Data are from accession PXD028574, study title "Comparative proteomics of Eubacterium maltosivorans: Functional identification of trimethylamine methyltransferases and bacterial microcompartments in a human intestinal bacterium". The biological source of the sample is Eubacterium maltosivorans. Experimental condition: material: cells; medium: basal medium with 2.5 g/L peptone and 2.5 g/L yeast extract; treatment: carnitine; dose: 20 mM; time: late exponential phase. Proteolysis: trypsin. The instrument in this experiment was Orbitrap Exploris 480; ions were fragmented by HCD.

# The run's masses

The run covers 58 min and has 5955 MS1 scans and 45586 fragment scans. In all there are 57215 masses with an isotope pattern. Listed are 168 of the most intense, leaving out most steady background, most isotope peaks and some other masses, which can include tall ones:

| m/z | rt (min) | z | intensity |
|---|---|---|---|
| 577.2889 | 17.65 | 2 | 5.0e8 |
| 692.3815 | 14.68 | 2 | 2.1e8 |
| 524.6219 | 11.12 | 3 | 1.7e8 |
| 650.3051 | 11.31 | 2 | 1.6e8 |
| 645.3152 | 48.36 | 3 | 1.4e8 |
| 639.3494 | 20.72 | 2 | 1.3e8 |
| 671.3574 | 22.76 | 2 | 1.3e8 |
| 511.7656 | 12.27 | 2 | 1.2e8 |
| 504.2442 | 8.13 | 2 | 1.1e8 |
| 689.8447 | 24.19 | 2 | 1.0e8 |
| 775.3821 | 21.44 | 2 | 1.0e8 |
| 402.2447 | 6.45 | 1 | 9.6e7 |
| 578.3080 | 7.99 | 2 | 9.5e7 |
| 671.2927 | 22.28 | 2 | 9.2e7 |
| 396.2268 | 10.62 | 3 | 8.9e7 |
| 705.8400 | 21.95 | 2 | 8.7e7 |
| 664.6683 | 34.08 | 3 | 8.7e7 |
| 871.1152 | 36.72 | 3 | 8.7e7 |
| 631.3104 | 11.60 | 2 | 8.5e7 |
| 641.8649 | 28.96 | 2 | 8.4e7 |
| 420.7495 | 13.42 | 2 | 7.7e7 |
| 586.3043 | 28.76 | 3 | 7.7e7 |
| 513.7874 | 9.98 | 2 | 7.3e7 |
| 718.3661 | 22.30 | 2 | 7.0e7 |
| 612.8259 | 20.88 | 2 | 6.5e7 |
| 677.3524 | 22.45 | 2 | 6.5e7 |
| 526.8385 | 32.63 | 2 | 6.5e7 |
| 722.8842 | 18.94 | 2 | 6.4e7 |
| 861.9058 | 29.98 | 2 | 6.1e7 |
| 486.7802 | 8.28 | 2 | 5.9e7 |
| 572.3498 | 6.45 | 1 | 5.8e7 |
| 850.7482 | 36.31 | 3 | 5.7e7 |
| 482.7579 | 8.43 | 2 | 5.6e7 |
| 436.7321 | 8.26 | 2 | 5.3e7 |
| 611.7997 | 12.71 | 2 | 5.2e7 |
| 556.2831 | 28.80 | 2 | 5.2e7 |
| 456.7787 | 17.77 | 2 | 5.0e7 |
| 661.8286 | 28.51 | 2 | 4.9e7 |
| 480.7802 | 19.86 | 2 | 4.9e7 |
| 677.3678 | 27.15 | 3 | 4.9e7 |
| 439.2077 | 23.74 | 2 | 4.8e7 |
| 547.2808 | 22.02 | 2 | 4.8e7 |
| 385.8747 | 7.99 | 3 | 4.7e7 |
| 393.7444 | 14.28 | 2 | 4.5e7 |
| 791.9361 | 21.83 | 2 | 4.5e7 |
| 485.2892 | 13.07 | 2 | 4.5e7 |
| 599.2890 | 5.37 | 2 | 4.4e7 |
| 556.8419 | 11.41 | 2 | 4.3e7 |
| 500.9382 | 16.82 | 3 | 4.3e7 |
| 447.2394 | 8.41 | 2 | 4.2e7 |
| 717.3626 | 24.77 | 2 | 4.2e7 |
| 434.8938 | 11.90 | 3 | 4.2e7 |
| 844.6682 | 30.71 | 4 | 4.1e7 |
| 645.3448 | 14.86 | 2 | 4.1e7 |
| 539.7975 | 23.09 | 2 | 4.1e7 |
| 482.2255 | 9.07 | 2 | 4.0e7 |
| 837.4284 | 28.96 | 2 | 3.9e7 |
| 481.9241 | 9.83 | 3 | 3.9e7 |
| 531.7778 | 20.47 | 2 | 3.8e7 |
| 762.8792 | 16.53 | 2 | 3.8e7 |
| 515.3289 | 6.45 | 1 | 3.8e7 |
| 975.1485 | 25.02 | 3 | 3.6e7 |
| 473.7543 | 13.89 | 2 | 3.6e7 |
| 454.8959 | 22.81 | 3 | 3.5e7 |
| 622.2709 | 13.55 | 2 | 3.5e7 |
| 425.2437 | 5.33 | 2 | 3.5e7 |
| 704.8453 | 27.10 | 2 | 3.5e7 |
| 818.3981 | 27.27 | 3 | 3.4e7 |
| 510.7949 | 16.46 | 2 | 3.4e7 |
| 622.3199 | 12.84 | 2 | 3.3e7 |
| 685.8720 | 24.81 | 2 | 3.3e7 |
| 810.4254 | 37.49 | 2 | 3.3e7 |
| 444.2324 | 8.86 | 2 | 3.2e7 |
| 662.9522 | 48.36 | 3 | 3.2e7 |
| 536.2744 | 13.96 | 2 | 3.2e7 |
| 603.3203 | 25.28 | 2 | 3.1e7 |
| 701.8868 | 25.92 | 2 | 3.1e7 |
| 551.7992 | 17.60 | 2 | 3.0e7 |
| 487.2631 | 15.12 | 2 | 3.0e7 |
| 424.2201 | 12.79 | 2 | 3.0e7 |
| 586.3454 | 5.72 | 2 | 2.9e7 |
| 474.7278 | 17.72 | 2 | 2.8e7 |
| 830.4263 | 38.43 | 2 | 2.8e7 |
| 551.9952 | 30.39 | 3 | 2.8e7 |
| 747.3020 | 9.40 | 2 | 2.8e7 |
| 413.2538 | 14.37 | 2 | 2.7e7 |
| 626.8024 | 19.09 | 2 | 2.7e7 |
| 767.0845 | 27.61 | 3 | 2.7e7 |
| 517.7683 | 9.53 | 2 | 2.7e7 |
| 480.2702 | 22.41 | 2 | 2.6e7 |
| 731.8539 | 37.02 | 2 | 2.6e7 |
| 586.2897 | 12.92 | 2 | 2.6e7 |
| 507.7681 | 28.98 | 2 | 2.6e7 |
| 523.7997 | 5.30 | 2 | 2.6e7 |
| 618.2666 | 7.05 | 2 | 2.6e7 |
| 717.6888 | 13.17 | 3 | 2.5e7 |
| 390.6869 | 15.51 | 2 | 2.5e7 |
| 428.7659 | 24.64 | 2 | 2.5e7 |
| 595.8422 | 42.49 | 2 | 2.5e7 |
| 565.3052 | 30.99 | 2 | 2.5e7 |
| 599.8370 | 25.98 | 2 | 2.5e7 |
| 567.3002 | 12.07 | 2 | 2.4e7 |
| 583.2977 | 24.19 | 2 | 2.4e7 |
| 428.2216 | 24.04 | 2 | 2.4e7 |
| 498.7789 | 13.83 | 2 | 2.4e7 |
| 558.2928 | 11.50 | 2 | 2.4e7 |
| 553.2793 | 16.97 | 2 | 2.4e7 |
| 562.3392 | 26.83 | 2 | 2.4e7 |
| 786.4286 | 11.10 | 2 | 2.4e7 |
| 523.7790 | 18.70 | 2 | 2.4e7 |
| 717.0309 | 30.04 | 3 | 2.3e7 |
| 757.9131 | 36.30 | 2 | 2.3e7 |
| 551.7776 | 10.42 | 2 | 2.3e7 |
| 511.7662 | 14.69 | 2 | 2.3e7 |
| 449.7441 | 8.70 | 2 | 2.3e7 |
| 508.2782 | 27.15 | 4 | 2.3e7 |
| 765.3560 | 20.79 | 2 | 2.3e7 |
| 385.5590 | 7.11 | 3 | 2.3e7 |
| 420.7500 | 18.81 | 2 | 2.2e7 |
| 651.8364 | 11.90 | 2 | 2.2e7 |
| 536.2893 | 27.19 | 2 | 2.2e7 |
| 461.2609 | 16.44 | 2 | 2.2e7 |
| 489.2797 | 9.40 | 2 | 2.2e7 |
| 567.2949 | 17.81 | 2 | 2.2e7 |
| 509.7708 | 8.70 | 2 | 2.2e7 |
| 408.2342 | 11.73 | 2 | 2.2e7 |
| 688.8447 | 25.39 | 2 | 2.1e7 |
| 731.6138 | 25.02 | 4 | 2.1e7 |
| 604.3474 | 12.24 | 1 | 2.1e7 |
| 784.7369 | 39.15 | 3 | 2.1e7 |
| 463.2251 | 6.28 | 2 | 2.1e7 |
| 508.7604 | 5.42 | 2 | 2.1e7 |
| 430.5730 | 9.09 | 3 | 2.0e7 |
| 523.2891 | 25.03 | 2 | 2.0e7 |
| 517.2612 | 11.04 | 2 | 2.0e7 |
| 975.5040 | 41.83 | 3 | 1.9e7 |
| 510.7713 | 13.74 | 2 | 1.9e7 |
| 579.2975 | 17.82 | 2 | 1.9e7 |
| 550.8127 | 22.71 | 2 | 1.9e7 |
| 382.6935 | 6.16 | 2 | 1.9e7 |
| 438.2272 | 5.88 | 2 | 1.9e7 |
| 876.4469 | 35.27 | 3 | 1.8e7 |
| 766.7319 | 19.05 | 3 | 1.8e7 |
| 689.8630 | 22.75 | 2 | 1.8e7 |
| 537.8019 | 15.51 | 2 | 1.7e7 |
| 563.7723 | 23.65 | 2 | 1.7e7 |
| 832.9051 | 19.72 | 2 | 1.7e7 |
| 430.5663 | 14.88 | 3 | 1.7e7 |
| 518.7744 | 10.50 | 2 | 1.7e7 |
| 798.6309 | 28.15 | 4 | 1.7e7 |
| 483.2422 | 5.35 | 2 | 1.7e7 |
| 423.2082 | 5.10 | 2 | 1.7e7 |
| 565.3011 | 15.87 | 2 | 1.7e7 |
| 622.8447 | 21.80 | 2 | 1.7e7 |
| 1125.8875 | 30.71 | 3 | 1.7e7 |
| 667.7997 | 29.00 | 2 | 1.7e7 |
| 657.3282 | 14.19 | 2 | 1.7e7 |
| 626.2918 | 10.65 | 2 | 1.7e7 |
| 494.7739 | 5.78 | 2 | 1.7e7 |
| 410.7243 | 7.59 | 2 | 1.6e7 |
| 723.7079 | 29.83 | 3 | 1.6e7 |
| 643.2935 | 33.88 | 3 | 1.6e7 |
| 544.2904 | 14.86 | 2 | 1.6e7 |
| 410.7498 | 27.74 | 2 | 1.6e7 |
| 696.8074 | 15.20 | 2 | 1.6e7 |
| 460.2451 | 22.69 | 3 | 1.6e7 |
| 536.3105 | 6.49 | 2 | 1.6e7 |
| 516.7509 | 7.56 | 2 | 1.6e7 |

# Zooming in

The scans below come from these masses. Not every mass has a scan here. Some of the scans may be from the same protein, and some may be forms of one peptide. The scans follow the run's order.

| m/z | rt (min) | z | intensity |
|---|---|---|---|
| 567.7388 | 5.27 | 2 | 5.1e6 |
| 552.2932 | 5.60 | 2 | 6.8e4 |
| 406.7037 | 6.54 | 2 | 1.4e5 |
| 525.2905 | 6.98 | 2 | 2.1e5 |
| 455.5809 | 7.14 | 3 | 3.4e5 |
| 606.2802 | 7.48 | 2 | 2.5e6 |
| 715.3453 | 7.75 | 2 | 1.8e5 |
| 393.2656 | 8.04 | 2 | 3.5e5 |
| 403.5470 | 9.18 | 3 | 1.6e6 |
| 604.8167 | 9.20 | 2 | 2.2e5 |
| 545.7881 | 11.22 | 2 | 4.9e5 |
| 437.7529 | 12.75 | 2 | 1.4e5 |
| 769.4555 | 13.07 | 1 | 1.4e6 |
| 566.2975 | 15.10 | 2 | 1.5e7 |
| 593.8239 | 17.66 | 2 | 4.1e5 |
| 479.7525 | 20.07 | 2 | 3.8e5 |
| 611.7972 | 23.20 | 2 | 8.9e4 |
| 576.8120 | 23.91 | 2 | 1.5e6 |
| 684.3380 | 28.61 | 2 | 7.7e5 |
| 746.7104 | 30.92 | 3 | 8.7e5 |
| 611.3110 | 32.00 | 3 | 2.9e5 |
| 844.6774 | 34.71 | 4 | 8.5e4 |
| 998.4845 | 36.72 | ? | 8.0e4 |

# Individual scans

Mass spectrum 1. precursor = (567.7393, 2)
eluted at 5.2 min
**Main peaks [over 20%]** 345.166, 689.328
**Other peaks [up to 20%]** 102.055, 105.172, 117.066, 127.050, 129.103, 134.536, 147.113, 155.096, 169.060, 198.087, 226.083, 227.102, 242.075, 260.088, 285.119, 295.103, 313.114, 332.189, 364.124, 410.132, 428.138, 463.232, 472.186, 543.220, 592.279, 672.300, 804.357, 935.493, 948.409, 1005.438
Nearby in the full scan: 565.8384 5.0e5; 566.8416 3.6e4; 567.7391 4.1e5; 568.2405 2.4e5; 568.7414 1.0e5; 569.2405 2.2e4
Sequences that fit:
#1 EGGSDPEMNAK (99%)
Source protein: Probable transcriptional regulatory protein CPZ25_005515 (CPZ25_005515, A0A4P9C5Z1)
Interpreted peaks: a1 102.055 | y1-H2O 129.103 | y1 147.113 | b2-H2O 169.060 | b3-H2O 226.083 | int(PE) 227.102 | int(GSD) 260.088 | b4-H2O 313.114 | y3 332.189 | y6 2+ 345.166 | b5-H2O 428.138 | y4 463.232 | int(PEMN) 472.186 | int(PEMNA) 543.220 | y5 592.279 | y6-NH3 672.300 | y6 689.328 | y7 804.357 | y9 948.409 | y10 1005.438

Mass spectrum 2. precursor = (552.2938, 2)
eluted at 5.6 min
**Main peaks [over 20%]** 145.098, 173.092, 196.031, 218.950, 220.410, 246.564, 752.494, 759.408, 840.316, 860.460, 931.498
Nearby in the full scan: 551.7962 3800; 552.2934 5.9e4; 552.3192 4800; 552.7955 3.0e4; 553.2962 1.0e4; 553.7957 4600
Sequences that fit:
#1 TAATTGNNVVR (90%)
Source protein: CoA-disulfide reductase (CPZ25_019320, A0A4V1GMI2)
Interpreted peaks: a2 145.098 | b2 173.092 | y7 759.408 | y8 860.460 | y9 931.498

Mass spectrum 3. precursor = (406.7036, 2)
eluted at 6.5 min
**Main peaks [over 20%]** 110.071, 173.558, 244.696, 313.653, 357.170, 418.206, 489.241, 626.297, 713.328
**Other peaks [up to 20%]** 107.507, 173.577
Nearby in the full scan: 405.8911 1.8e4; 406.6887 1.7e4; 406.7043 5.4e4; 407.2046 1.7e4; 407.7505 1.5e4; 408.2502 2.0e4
Sequences that fit:
#1 VSHAENR (99%)
Source protein: Phage major capsid protein (CPZ25_007030, A0A4P9C6I5)
Interpreted peaks: immonium H 110.071 | y5 2+ 313.653 | y6 2+ 357.170 | y3 418.206 | y4 489.241 | y5 626.297 | y6 713.328

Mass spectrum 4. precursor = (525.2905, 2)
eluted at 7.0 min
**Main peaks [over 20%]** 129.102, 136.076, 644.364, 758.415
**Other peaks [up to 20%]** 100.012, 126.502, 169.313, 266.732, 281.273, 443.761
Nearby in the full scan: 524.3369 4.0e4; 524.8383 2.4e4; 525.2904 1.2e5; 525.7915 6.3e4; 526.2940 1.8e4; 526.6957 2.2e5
Sequences that fit:
#1 YKNQLVER (90%)
Source protein: Phage major capsid protein (CPZ25_007030, A0A4P9C6I5)
Interpreted peaks: immonium Y 136.076 | y7 2+ 443.761 | y5 644.364 | y6 758.415

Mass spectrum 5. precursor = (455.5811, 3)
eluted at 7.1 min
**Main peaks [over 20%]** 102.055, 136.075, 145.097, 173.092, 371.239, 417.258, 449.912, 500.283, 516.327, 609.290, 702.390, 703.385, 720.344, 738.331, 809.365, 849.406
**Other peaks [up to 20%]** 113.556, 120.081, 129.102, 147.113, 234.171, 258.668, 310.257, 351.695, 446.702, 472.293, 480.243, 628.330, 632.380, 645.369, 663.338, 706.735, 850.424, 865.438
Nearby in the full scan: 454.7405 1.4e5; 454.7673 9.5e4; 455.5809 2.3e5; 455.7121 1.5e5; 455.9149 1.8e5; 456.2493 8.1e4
Sequences that fit:
#1 RTLEYGEVNKR (99%)
Source protein: Phage major capsid protein (CPZ25_007030, A0A4P9C6I5)
Interpreted peaks: immonium E 102.055 | immonium Y 136.075 | y4 2+ 258.668 | y6 2+ 351.695 | b3 371.239 | y3 417.258 | precursor-NH3 3+ 449.912 | b4 500.283 | y4 516.327 | y5-NH3 628.330 | y5 645.369 | b5 663.338 | y6 702.390 | b7 849.406 | y7 865.438

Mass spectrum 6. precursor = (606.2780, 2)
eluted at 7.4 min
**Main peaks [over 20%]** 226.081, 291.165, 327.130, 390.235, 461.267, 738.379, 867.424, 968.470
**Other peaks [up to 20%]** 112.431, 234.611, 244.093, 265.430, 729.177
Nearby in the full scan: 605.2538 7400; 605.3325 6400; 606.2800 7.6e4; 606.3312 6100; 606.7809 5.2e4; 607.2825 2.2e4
Sequences that fit:
#1 ENTEGGYAVGSK (99%)
Source protein: Isocitrate/isopropylmalate dehydrogenase family protein (CPZ25_000985, A0A4P9C3U4)
Interpreted peaks: b2-H2O 226.081 | b2 244.093 | y3 291.165 | b3-H2O 327.130 | y4 390.235 | y5 461.267 | y8 738.379 | y9 867.424 | y10 968.470

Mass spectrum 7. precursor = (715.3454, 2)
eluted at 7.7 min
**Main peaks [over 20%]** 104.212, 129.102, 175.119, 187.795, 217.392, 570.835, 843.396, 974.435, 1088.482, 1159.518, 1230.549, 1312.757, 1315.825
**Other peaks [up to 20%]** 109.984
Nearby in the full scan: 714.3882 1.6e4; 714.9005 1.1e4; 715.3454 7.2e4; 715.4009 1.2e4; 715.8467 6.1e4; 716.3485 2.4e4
Sequences that fit:
#1 AKAANMPNDNIDR (99%)
Source protein: Probable transcriptional regulatory protein CPZ25_005515 (CPZ25_005515, A0A4P9C5Z1)
Interpreted peaks: y1 175.119 | y7 843.396 | y8 974.435 | y9 1088.482 | y10 1159.518 | y11 1230.549

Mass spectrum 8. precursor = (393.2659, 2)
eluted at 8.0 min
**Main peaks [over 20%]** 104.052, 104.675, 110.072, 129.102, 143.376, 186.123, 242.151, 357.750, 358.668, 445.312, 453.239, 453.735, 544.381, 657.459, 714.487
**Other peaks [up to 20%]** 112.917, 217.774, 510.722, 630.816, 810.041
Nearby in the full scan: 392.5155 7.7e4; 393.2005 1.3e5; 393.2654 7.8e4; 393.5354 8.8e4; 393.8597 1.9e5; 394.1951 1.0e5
Sequences that fit:
#1 AGIVGLKK (99%)
Source protein: Electron transport complex protein RnfC (CPZ25_010660, A0A4P9C8F2)
Interpreted peaks: y1-H2O 129.102 | b3 242.151 | y7 2+ 357.750 | y4 445.312 | y5 544.381 | y6 657.459 | y7 714.487

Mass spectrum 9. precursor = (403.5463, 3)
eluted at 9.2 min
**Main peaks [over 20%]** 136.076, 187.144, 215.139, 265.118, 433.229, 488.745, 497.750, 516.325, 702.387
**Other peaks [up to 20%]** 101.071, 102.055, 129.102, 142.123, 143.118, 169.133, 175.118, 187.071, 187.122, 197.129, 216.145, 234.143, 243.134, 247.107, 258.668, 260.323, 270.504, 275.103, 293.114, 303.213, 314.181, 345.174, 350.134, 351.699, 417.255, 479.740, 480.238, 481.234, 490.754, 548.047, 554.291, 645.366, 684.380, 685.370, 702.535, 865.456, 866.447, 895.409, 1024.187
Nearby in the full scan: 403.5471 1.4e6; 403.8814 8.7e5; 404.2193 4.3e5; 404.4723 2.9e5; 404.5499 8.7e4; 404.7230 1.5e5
Relative to scan 5, the neutral mass is about 156.10 Da lighter. Shared peaks include that scan's y3, y4, y4 2+, y5, y6, y6 2+ and y7. Moved by the same mass: scan 5's b3 to 215.139 (b2 here).
Sequences that fit:
#1 TLEYGEVNKR (99%)
Source protein: Phage major capsid protein (CPZ25_007030, A0A4P9C6I5)
Interpreted peaks: immonium E 102.055 | immonium Y 136.076 | y1 175.118 | int(GE) 187.071 | a2 187.144 | b2-H2O 197.129 | b2 215.139 | int(LE) 243.134 | y4 2+ 258.668 | int(EY-CO) 265.118 | int(EY-H2O) 275.103 | int(EY) 293.114 | y2 303.213 | y5-H2O 2+ 314.181 | int(EYG) 350.134 | y6 2+ 351.699 | y3 417.255 | y7 2+ 433.229 | y8-H2O 2+ 488.745 | y8 2+ 497.750 | y4 516.325 | y9 2+ 554.291 | y5 645.366 | y6-H2O 684.380 | y6 702.387 | y7 865.456

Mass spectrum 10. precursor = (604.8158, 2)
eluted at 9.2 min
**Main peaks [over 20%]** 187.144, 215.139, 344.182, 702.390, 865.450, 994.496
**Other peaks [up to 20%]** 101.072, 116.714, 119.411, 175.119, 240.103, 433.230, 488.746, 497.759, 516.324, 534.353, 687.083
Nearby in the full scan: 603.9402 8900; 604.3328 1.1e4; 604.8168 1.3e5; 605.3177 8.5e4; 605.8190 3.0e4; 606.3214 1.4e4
The same neutral mass as scan 9, at another charge and at about the same time. Recurring here: scan 9's b2, y1, y4, y6, y7 and y7 2+.
Sequences that fit:
#1 TLEYGEVNKR (99%)
Source protein: Phage major capsid protein (CPZ25_007030, A0A4P9C6I5)
Interpreted peaks: y1 175.119 | a2 187.144 | b2 215.139 | b3 344.182 | y7 2+ 433.230 | y8-H2O 2+ 488.746 | y4 516.324 | y6 702.390 | y7 865.450 | y8 994.496

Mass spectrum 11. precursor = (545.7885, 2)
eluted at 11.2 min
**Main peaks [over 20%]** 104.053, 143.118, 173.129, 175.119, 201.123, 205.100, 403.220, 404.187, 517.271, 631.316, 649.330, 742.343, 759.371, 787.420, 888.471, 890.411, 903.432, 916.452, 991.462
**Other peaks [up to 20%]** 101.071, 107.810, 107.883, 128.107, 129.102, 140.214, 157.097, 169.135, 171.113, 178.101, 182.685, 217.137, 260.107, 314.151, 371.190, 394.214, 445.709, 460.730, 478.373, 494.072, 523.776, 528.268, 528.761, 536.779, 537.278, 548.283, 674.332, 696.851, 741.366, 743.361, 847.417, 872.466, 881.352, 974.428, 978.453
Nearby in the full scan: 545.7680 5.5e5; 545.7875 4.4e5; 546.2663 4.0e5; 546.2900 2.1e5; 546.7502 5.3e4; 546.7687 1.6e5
Sequences that fit:
#1 GIDRTMIER (99%)
Source protein: Elongation factor Tu (tuf, A0A2A5TGZ6)
Interpreted peaks: immonium M 104.053 | a2 143.118 | b2 171.113 | y1 175.119 | b7 2+ 394.214 | y6 2+ 403.220 | y7 2+ 460.730 | y8 2+ 517.271 | precursor-H2O 2+ 536.779 | precursor-NH3 2+ 537.278 | y4 548.283 | y5-H2O 631.316 | y5 649.330 | b6 674.332 | b7 787.420 | y7-NH3 903.432 | b8 916.452
Likely co-fragmented peptide: VTMQNLNDR (2+, m/z 545.77): b2 201.123 | y3 404.187 | y6 759.371 | y7 890.411 | y8 991.462

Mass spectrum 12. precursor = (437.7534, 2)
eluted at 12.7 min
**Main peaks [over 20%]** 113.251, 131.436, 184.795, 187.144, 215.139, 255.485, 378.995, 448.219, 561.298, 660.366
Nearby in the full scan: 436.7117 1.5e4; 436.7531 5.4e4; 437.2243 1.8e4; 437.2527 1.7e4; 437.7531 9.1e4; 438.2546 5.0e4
Sequences that fit:
#1 TLVLESGR (90%)
Source protein: CoA-disulfide reductase (CPZ25_019320, A0A4V1GMI2)
Interpreted peaks: a2 187.144 | b2 215.139 | y4 448.219 | y5 561.298 | y6 660.366

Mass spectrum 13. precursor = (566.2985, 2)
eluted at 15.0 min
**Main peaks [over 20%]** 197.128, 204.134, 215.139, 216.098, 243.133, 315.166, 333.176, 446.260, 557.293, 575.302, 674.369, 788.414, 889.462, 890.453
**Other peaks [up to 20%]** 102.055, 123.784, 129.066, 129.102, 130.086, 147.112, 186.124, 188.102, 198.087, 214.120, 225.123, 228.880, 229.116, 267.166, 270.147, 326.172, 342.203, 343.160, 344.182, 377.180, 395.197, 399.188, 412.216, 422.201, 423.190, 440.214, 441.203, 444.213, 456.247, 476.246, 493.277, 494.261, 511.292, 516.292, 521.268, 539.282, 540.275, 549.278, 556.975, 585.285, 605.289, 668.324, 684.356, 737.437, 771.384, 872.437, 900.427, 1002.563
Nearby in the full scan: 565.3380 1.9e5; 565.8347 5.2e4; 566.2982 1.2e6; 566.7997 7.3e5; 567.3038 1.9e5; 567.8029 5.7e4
Sequences that fit:
#1 ELTNVELEGK (99%)
Source protein: Large ribosomal subunit protein uL29 (rpmC, A0A4P9CA82)
Interpreted peaks: a1 102.055 | y1-H2O 129.102 | y1-NH3 130.086 | y1 147.112 | y2-H2O 186.124 | int(TN-CO) 188.102 | int(TN-H2O) 198.087 | y2 204.134 | int(NV) 214.120 | a2 215.139 | int(TN) 216.098 | b2-H2O 225.123 | int(VE) 229.116 | b2 243.133 | y3-H2O 315.166 | b3-H2O 326.172 | y3 333.176 | int(VEL) 342.203 | int(NVE) 343.160 | b3 344.182 | b4-H2O 440.214 | b4-NH3 441.203 | y4 446.260 | int(NVEL) 456.247 | b5-H2O 539.282 | b5 557.293 | y5 575.302 | b6-H2O 668.324 | y6 674.369 | y7-NH3 771.384 | y7 788.414 | y8-NH3 872.437 | y8 889.462

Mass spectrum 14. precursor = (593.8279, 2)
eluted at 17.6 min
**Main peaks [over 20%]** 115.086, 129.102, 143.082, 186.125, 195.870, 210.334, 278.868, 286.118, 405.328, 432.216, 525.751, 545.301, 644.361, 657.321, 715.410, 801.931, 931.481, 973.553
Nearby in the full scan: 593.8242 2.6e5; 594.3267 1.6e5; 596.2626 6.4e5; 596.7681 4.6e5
Sequences that fit:
#1 AAIDTAVLGNGGK (90%)
Source protein: Phage major capsid protein (CPZ25_007030, A0A4P9C6I5)
Interpreted peaks: a2 115.086 | y1-H2O 129.102 | b2 143.082 | y5 432.216 | y6 545.301 | y7 644.361 | y8 715.410 | y10 931.481

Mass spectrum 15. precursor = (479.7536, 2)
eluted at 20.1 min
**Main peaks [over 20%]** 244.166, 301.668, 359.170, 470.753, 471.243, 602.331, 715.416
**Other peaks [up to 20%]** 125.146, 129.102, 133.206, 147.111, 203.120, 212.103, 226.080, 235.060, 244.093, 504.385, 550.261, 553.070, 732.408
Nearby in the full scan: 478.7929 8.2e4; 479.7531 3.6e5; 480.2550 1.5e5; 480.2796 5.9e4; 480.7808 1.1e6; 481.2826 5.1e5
Sequences that fit:
#1 QDLPNFPK (98%)
Source protein: Electron transport complex protein RnfC (CPZ25_010660, A0A4P9C8F2)
Interpreted peaks: y1-H2O 129.102 | y1 147.111 | int(PN) 212.103 | b2-H2O 226.080 | b2 244.093 | y2 244.166 | y5 2+ 301.668 | int(PNF) 359.170 | precursor-H2O 2+ 470.753 | precursor-NH3 2+ 471.243 | b5-H2O 550.261 | y5 602.331 | y6 715.416

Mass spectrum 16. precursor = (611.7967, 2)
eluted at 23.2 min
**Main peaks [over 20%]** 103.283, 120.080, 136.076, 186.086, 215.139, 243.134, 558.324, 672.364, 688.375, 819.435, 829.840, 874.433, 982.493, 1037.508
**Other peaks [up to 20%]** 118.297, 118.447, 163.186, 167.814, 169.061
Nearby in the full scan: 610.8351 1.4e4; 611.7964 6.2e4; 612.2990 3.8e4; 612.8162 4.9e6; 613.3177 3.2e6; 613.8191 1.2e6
Sequences that fit:
#1 GQYADPCSIIR (90%)
Source protein: Isocitrate/isopropylmalate dehydrogenase family protein (CPZ25_000985, A0A4P9C3U4)
Interpreted peaks: immonium Y 136.076 | b2-NH3 169.061 | b2 186.086 | y6 688.375 | y8 874.433 | y9 1037.508

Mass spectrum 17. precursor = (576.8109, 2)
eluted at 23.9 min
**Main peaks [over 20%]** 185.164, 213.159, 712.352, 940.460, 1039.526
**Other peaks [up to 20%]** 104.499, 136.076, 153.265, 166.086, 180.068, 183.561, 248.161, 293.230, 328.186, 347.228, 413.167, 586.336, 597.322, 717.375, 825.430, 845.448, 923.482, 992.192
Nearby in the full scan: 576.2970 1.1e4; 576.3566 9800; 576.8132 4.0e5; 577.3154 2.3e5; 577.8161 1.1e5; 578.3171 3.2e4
Sequences that fit:
#1 IVDIDSYVTK (99%)
Source protein: Electron transport complex protein RnfC (CPZ25_010660, A0A4P9C8F2)
Interpreted peaks: immonium Y 136.076 | a2 185.164 | b2 213.159 | y2 248.161 | b3 328.186 | y3 347.228 | y5 597.322 | y6 712.352 | y7 825.430 | y8 940.460 | y9 1039.526

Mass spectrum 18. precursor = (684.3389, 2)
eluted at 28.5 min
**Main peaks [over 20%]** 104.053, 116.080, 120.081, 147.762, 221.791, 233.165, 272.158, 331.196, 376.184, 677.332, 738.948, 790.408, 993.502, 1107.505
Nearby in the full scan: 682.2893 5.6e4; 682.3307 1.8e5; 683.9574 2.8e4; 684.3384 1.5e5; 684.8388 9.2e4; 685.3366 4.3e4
Sequences that fit:
#1 IFDAMLSQMPSK (90%)
Source protein: Phage major capsid protein (CPZ25_007030, A0A4P9C6I5)
Interpreted peaks: immonium M 104.053 | immonium F 120.081 | a2 233.165 | y3 331.196 | b3 376.184 | y7 790.408 | y10 1107.505

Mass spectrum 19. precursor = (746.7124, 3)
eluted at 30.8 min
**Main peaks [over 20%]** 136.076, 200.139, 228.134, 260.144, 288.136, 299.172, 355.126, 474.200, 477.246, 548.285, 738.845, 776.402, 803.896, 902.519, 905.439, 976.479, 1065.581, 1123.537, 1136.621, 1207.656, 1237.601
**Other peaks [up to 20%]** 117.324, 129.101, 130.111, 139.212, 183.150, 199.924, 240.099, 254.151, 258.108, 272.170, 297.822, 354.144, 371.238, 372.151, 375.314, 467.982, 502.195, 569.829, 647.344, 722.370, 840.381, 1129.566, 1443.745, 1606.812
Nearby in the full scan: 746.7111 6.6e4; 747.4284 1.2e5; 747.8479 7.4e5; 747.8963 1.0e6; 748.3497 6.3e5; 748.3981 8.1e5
Sequences that fit:
#1 NLAYGIYGGSLETYHEVVPR (90%)
Source protein: Phage major capsid protein (CPZ25_007030, A0A4P9C6I5)
Interpreted peaks: immonium Y 136.076 | a2 200.139 | b2 228.134 | y2 272.170 | b3 299.172 | y3 371.238 | y13 2+ 722.370 | y14 2+ 803.896 | y9 1129.566 | y13 1443.745 | y14 1606.812

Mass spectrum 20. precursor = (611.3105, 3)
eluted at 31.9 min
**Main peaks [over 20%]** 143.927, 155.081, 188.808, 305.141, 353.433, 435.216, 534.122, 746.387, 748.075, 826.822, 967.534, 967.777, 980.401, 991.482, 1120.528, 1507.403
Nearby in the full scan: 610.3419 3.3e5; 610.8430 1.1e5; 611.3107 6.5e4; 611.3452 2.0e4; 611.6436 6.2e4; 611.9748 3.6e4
Sequences that fit:
#1 AGTIQQIEGGMAQLQMR (60%)
Source protein: Type I-B CRISPR-associated protein Cas5 (cas5b, A0A4P9CC19), if the peptide is right
Interpreted peaks: y6 746.387 | y9 991.482 | y10 1120.528

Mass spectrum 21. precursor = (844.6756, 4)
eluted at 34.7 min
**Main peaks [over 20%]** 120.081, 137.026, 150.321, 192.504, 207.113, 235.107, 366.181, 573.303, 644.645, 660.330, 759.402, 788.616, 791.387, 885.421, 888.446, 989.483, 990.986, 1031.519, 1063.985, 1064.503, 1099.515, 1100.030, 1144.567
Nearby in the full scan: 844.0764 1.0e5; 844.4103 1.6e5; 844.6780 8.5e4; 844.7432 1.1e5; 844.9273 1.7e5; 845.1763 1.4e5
Sequences that fit:
#1 FAFIPYLGKNDHSAQLEQVEVTEVSPVSDR (60%)
Source protein: Type I-B CRISPR-associated protein Cas5 (cas5b, A0A4P9CC19), if the peptide is right
Interpreted peaks: immonium F 120.081 | b3 366.181 | y5 573.303 | y6 660.330 | y7 759.402 | y8 888.446 | y9 989.483 | b20 2+ 1144.567

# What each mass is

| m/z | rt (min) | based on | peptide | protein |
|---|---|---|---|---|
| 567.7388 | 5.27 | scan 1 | EGGSDPEMNAK | Probable transcriptional regulatory protein CPZ25_005515 (A0A4P9C5Z1) |
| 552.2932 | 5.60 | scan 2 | TAATTGNNVVR | CoA-disulfide reductase (A0A4V1GMI2) |
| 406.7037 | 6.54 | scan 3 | VSHAENR | Phage major capsid protein (A0A4P9C6I5) |
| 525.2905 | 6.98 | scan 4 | YKNQLVER | Phage major capsid protein (A0A4P9C6I5) |
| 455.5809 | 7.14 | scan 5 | RTLEYGEVNKR | Phage major capsid protein (A0A4P9C6I5) |
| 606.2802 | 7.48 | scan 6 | ENTEGGYAVGSK | Isocitrate/isopropylmalate dehydrogenase family protein (A0A4P9C3U4) |
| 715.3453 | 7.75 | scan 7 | AKAANMPNDNIDR | Probable transcriptional regulatory protein CPZ25_005515 (A0A4P9C5Z1) |
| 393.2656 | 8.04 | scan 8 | AGIVGLKK | Electron transport complex protein RnfC (A0A4P9C8F2) |
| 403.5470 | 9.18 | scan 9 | TLEYGEVNKR | Phage major capsid protein (A0A4P9C6I5) |
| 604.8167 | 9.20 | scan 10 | TLEYGEVNKR | Phage major capsid protein (A0A4P9C6I5) |
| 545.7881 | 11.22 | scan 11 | GIDRTMIER | tuf |
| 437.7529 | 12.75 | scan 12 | TLVLESGR | CoA-disulfide reductase (A0A4V1GMI2) |
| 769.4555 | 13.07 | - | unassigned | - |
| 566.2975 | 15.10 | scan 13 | ELTNVELEGK | rpmC |
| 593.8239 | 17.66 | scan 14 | AAIDTAVLGNGGK | Phage major capsid protein (A0A4P9C6I5) |
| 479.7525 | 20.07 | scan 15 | QDLPNFPK | Electron transport complex protein RnfC (A0A4P9C8F2) |
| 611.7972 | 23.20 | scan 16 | GQYADPCSIIR | Isocitrate/isopropylmalate dehydrogenase family protein (A0A4P9C3U4) |
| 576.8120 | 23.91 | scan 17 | IVDIDSYVTK | Electron transport complex protein RnfC (A0A4P9C8F2) |
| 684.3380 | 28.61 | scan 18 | IFDAMLSQMPSK | Phage major capsid protein (A0A4P9C6I5) |
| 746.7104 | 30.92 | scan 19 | NLAYGIYGGSLETYHEVVPR | Phage major capsid protein (A0A4P9C6I5) |
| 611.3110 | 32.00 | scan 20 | AGTIQQIEGGMAQLQMR (uncertain) | cas5b, if the peptide is right |
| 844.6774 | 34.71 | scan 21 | FAFIPYLGKNDHSAQLEQVEVTEVSPVSDR (uncertain) | cas5b, if the peptide is right |
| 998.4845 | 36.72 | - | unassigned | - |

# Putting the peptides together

- Scans 1 and 7: 2 peptides of Probable transcriptional regulatory protein CPZ25_005515 (CPZ25_005515, A0A4P9C5Z1). These scans cover residues 38-48 and 56-68 of its 241 residues.
- Scans 2 and 12: 2 peptides of CoA-disulfide reductase (CPZ25_019320, A0A4V1GMI2). These scans cover residues 224-231 and 343-353 of its 560 residues.
- Scans 3, 4, 5, 9, 10, 14, 18 and 19: 7 peptides of Phage major capsid protein (CPZ25_007030, A0A4P9C6I5). These scans cover residues 11-23, 56-66, 182-193, 210-216, 218-225 and 265-284 of its 313 residues.
- Scans 6 and 16: 2 peptides of Isocitrate/isopropylmalate dehydrogenase family protein (CPZ25_000985, A0A4P9C3U4). These scans cover residues 165-176 and 323-333 of its 401 residues.
- Scans 8, 15 and 17: 3 peptides of Electron transport complex protein RnfC (CPZ25_010660, A0A4P9C8F2). These scans cover residues 75-82, 93-100 and 211-220 of its 441 residues.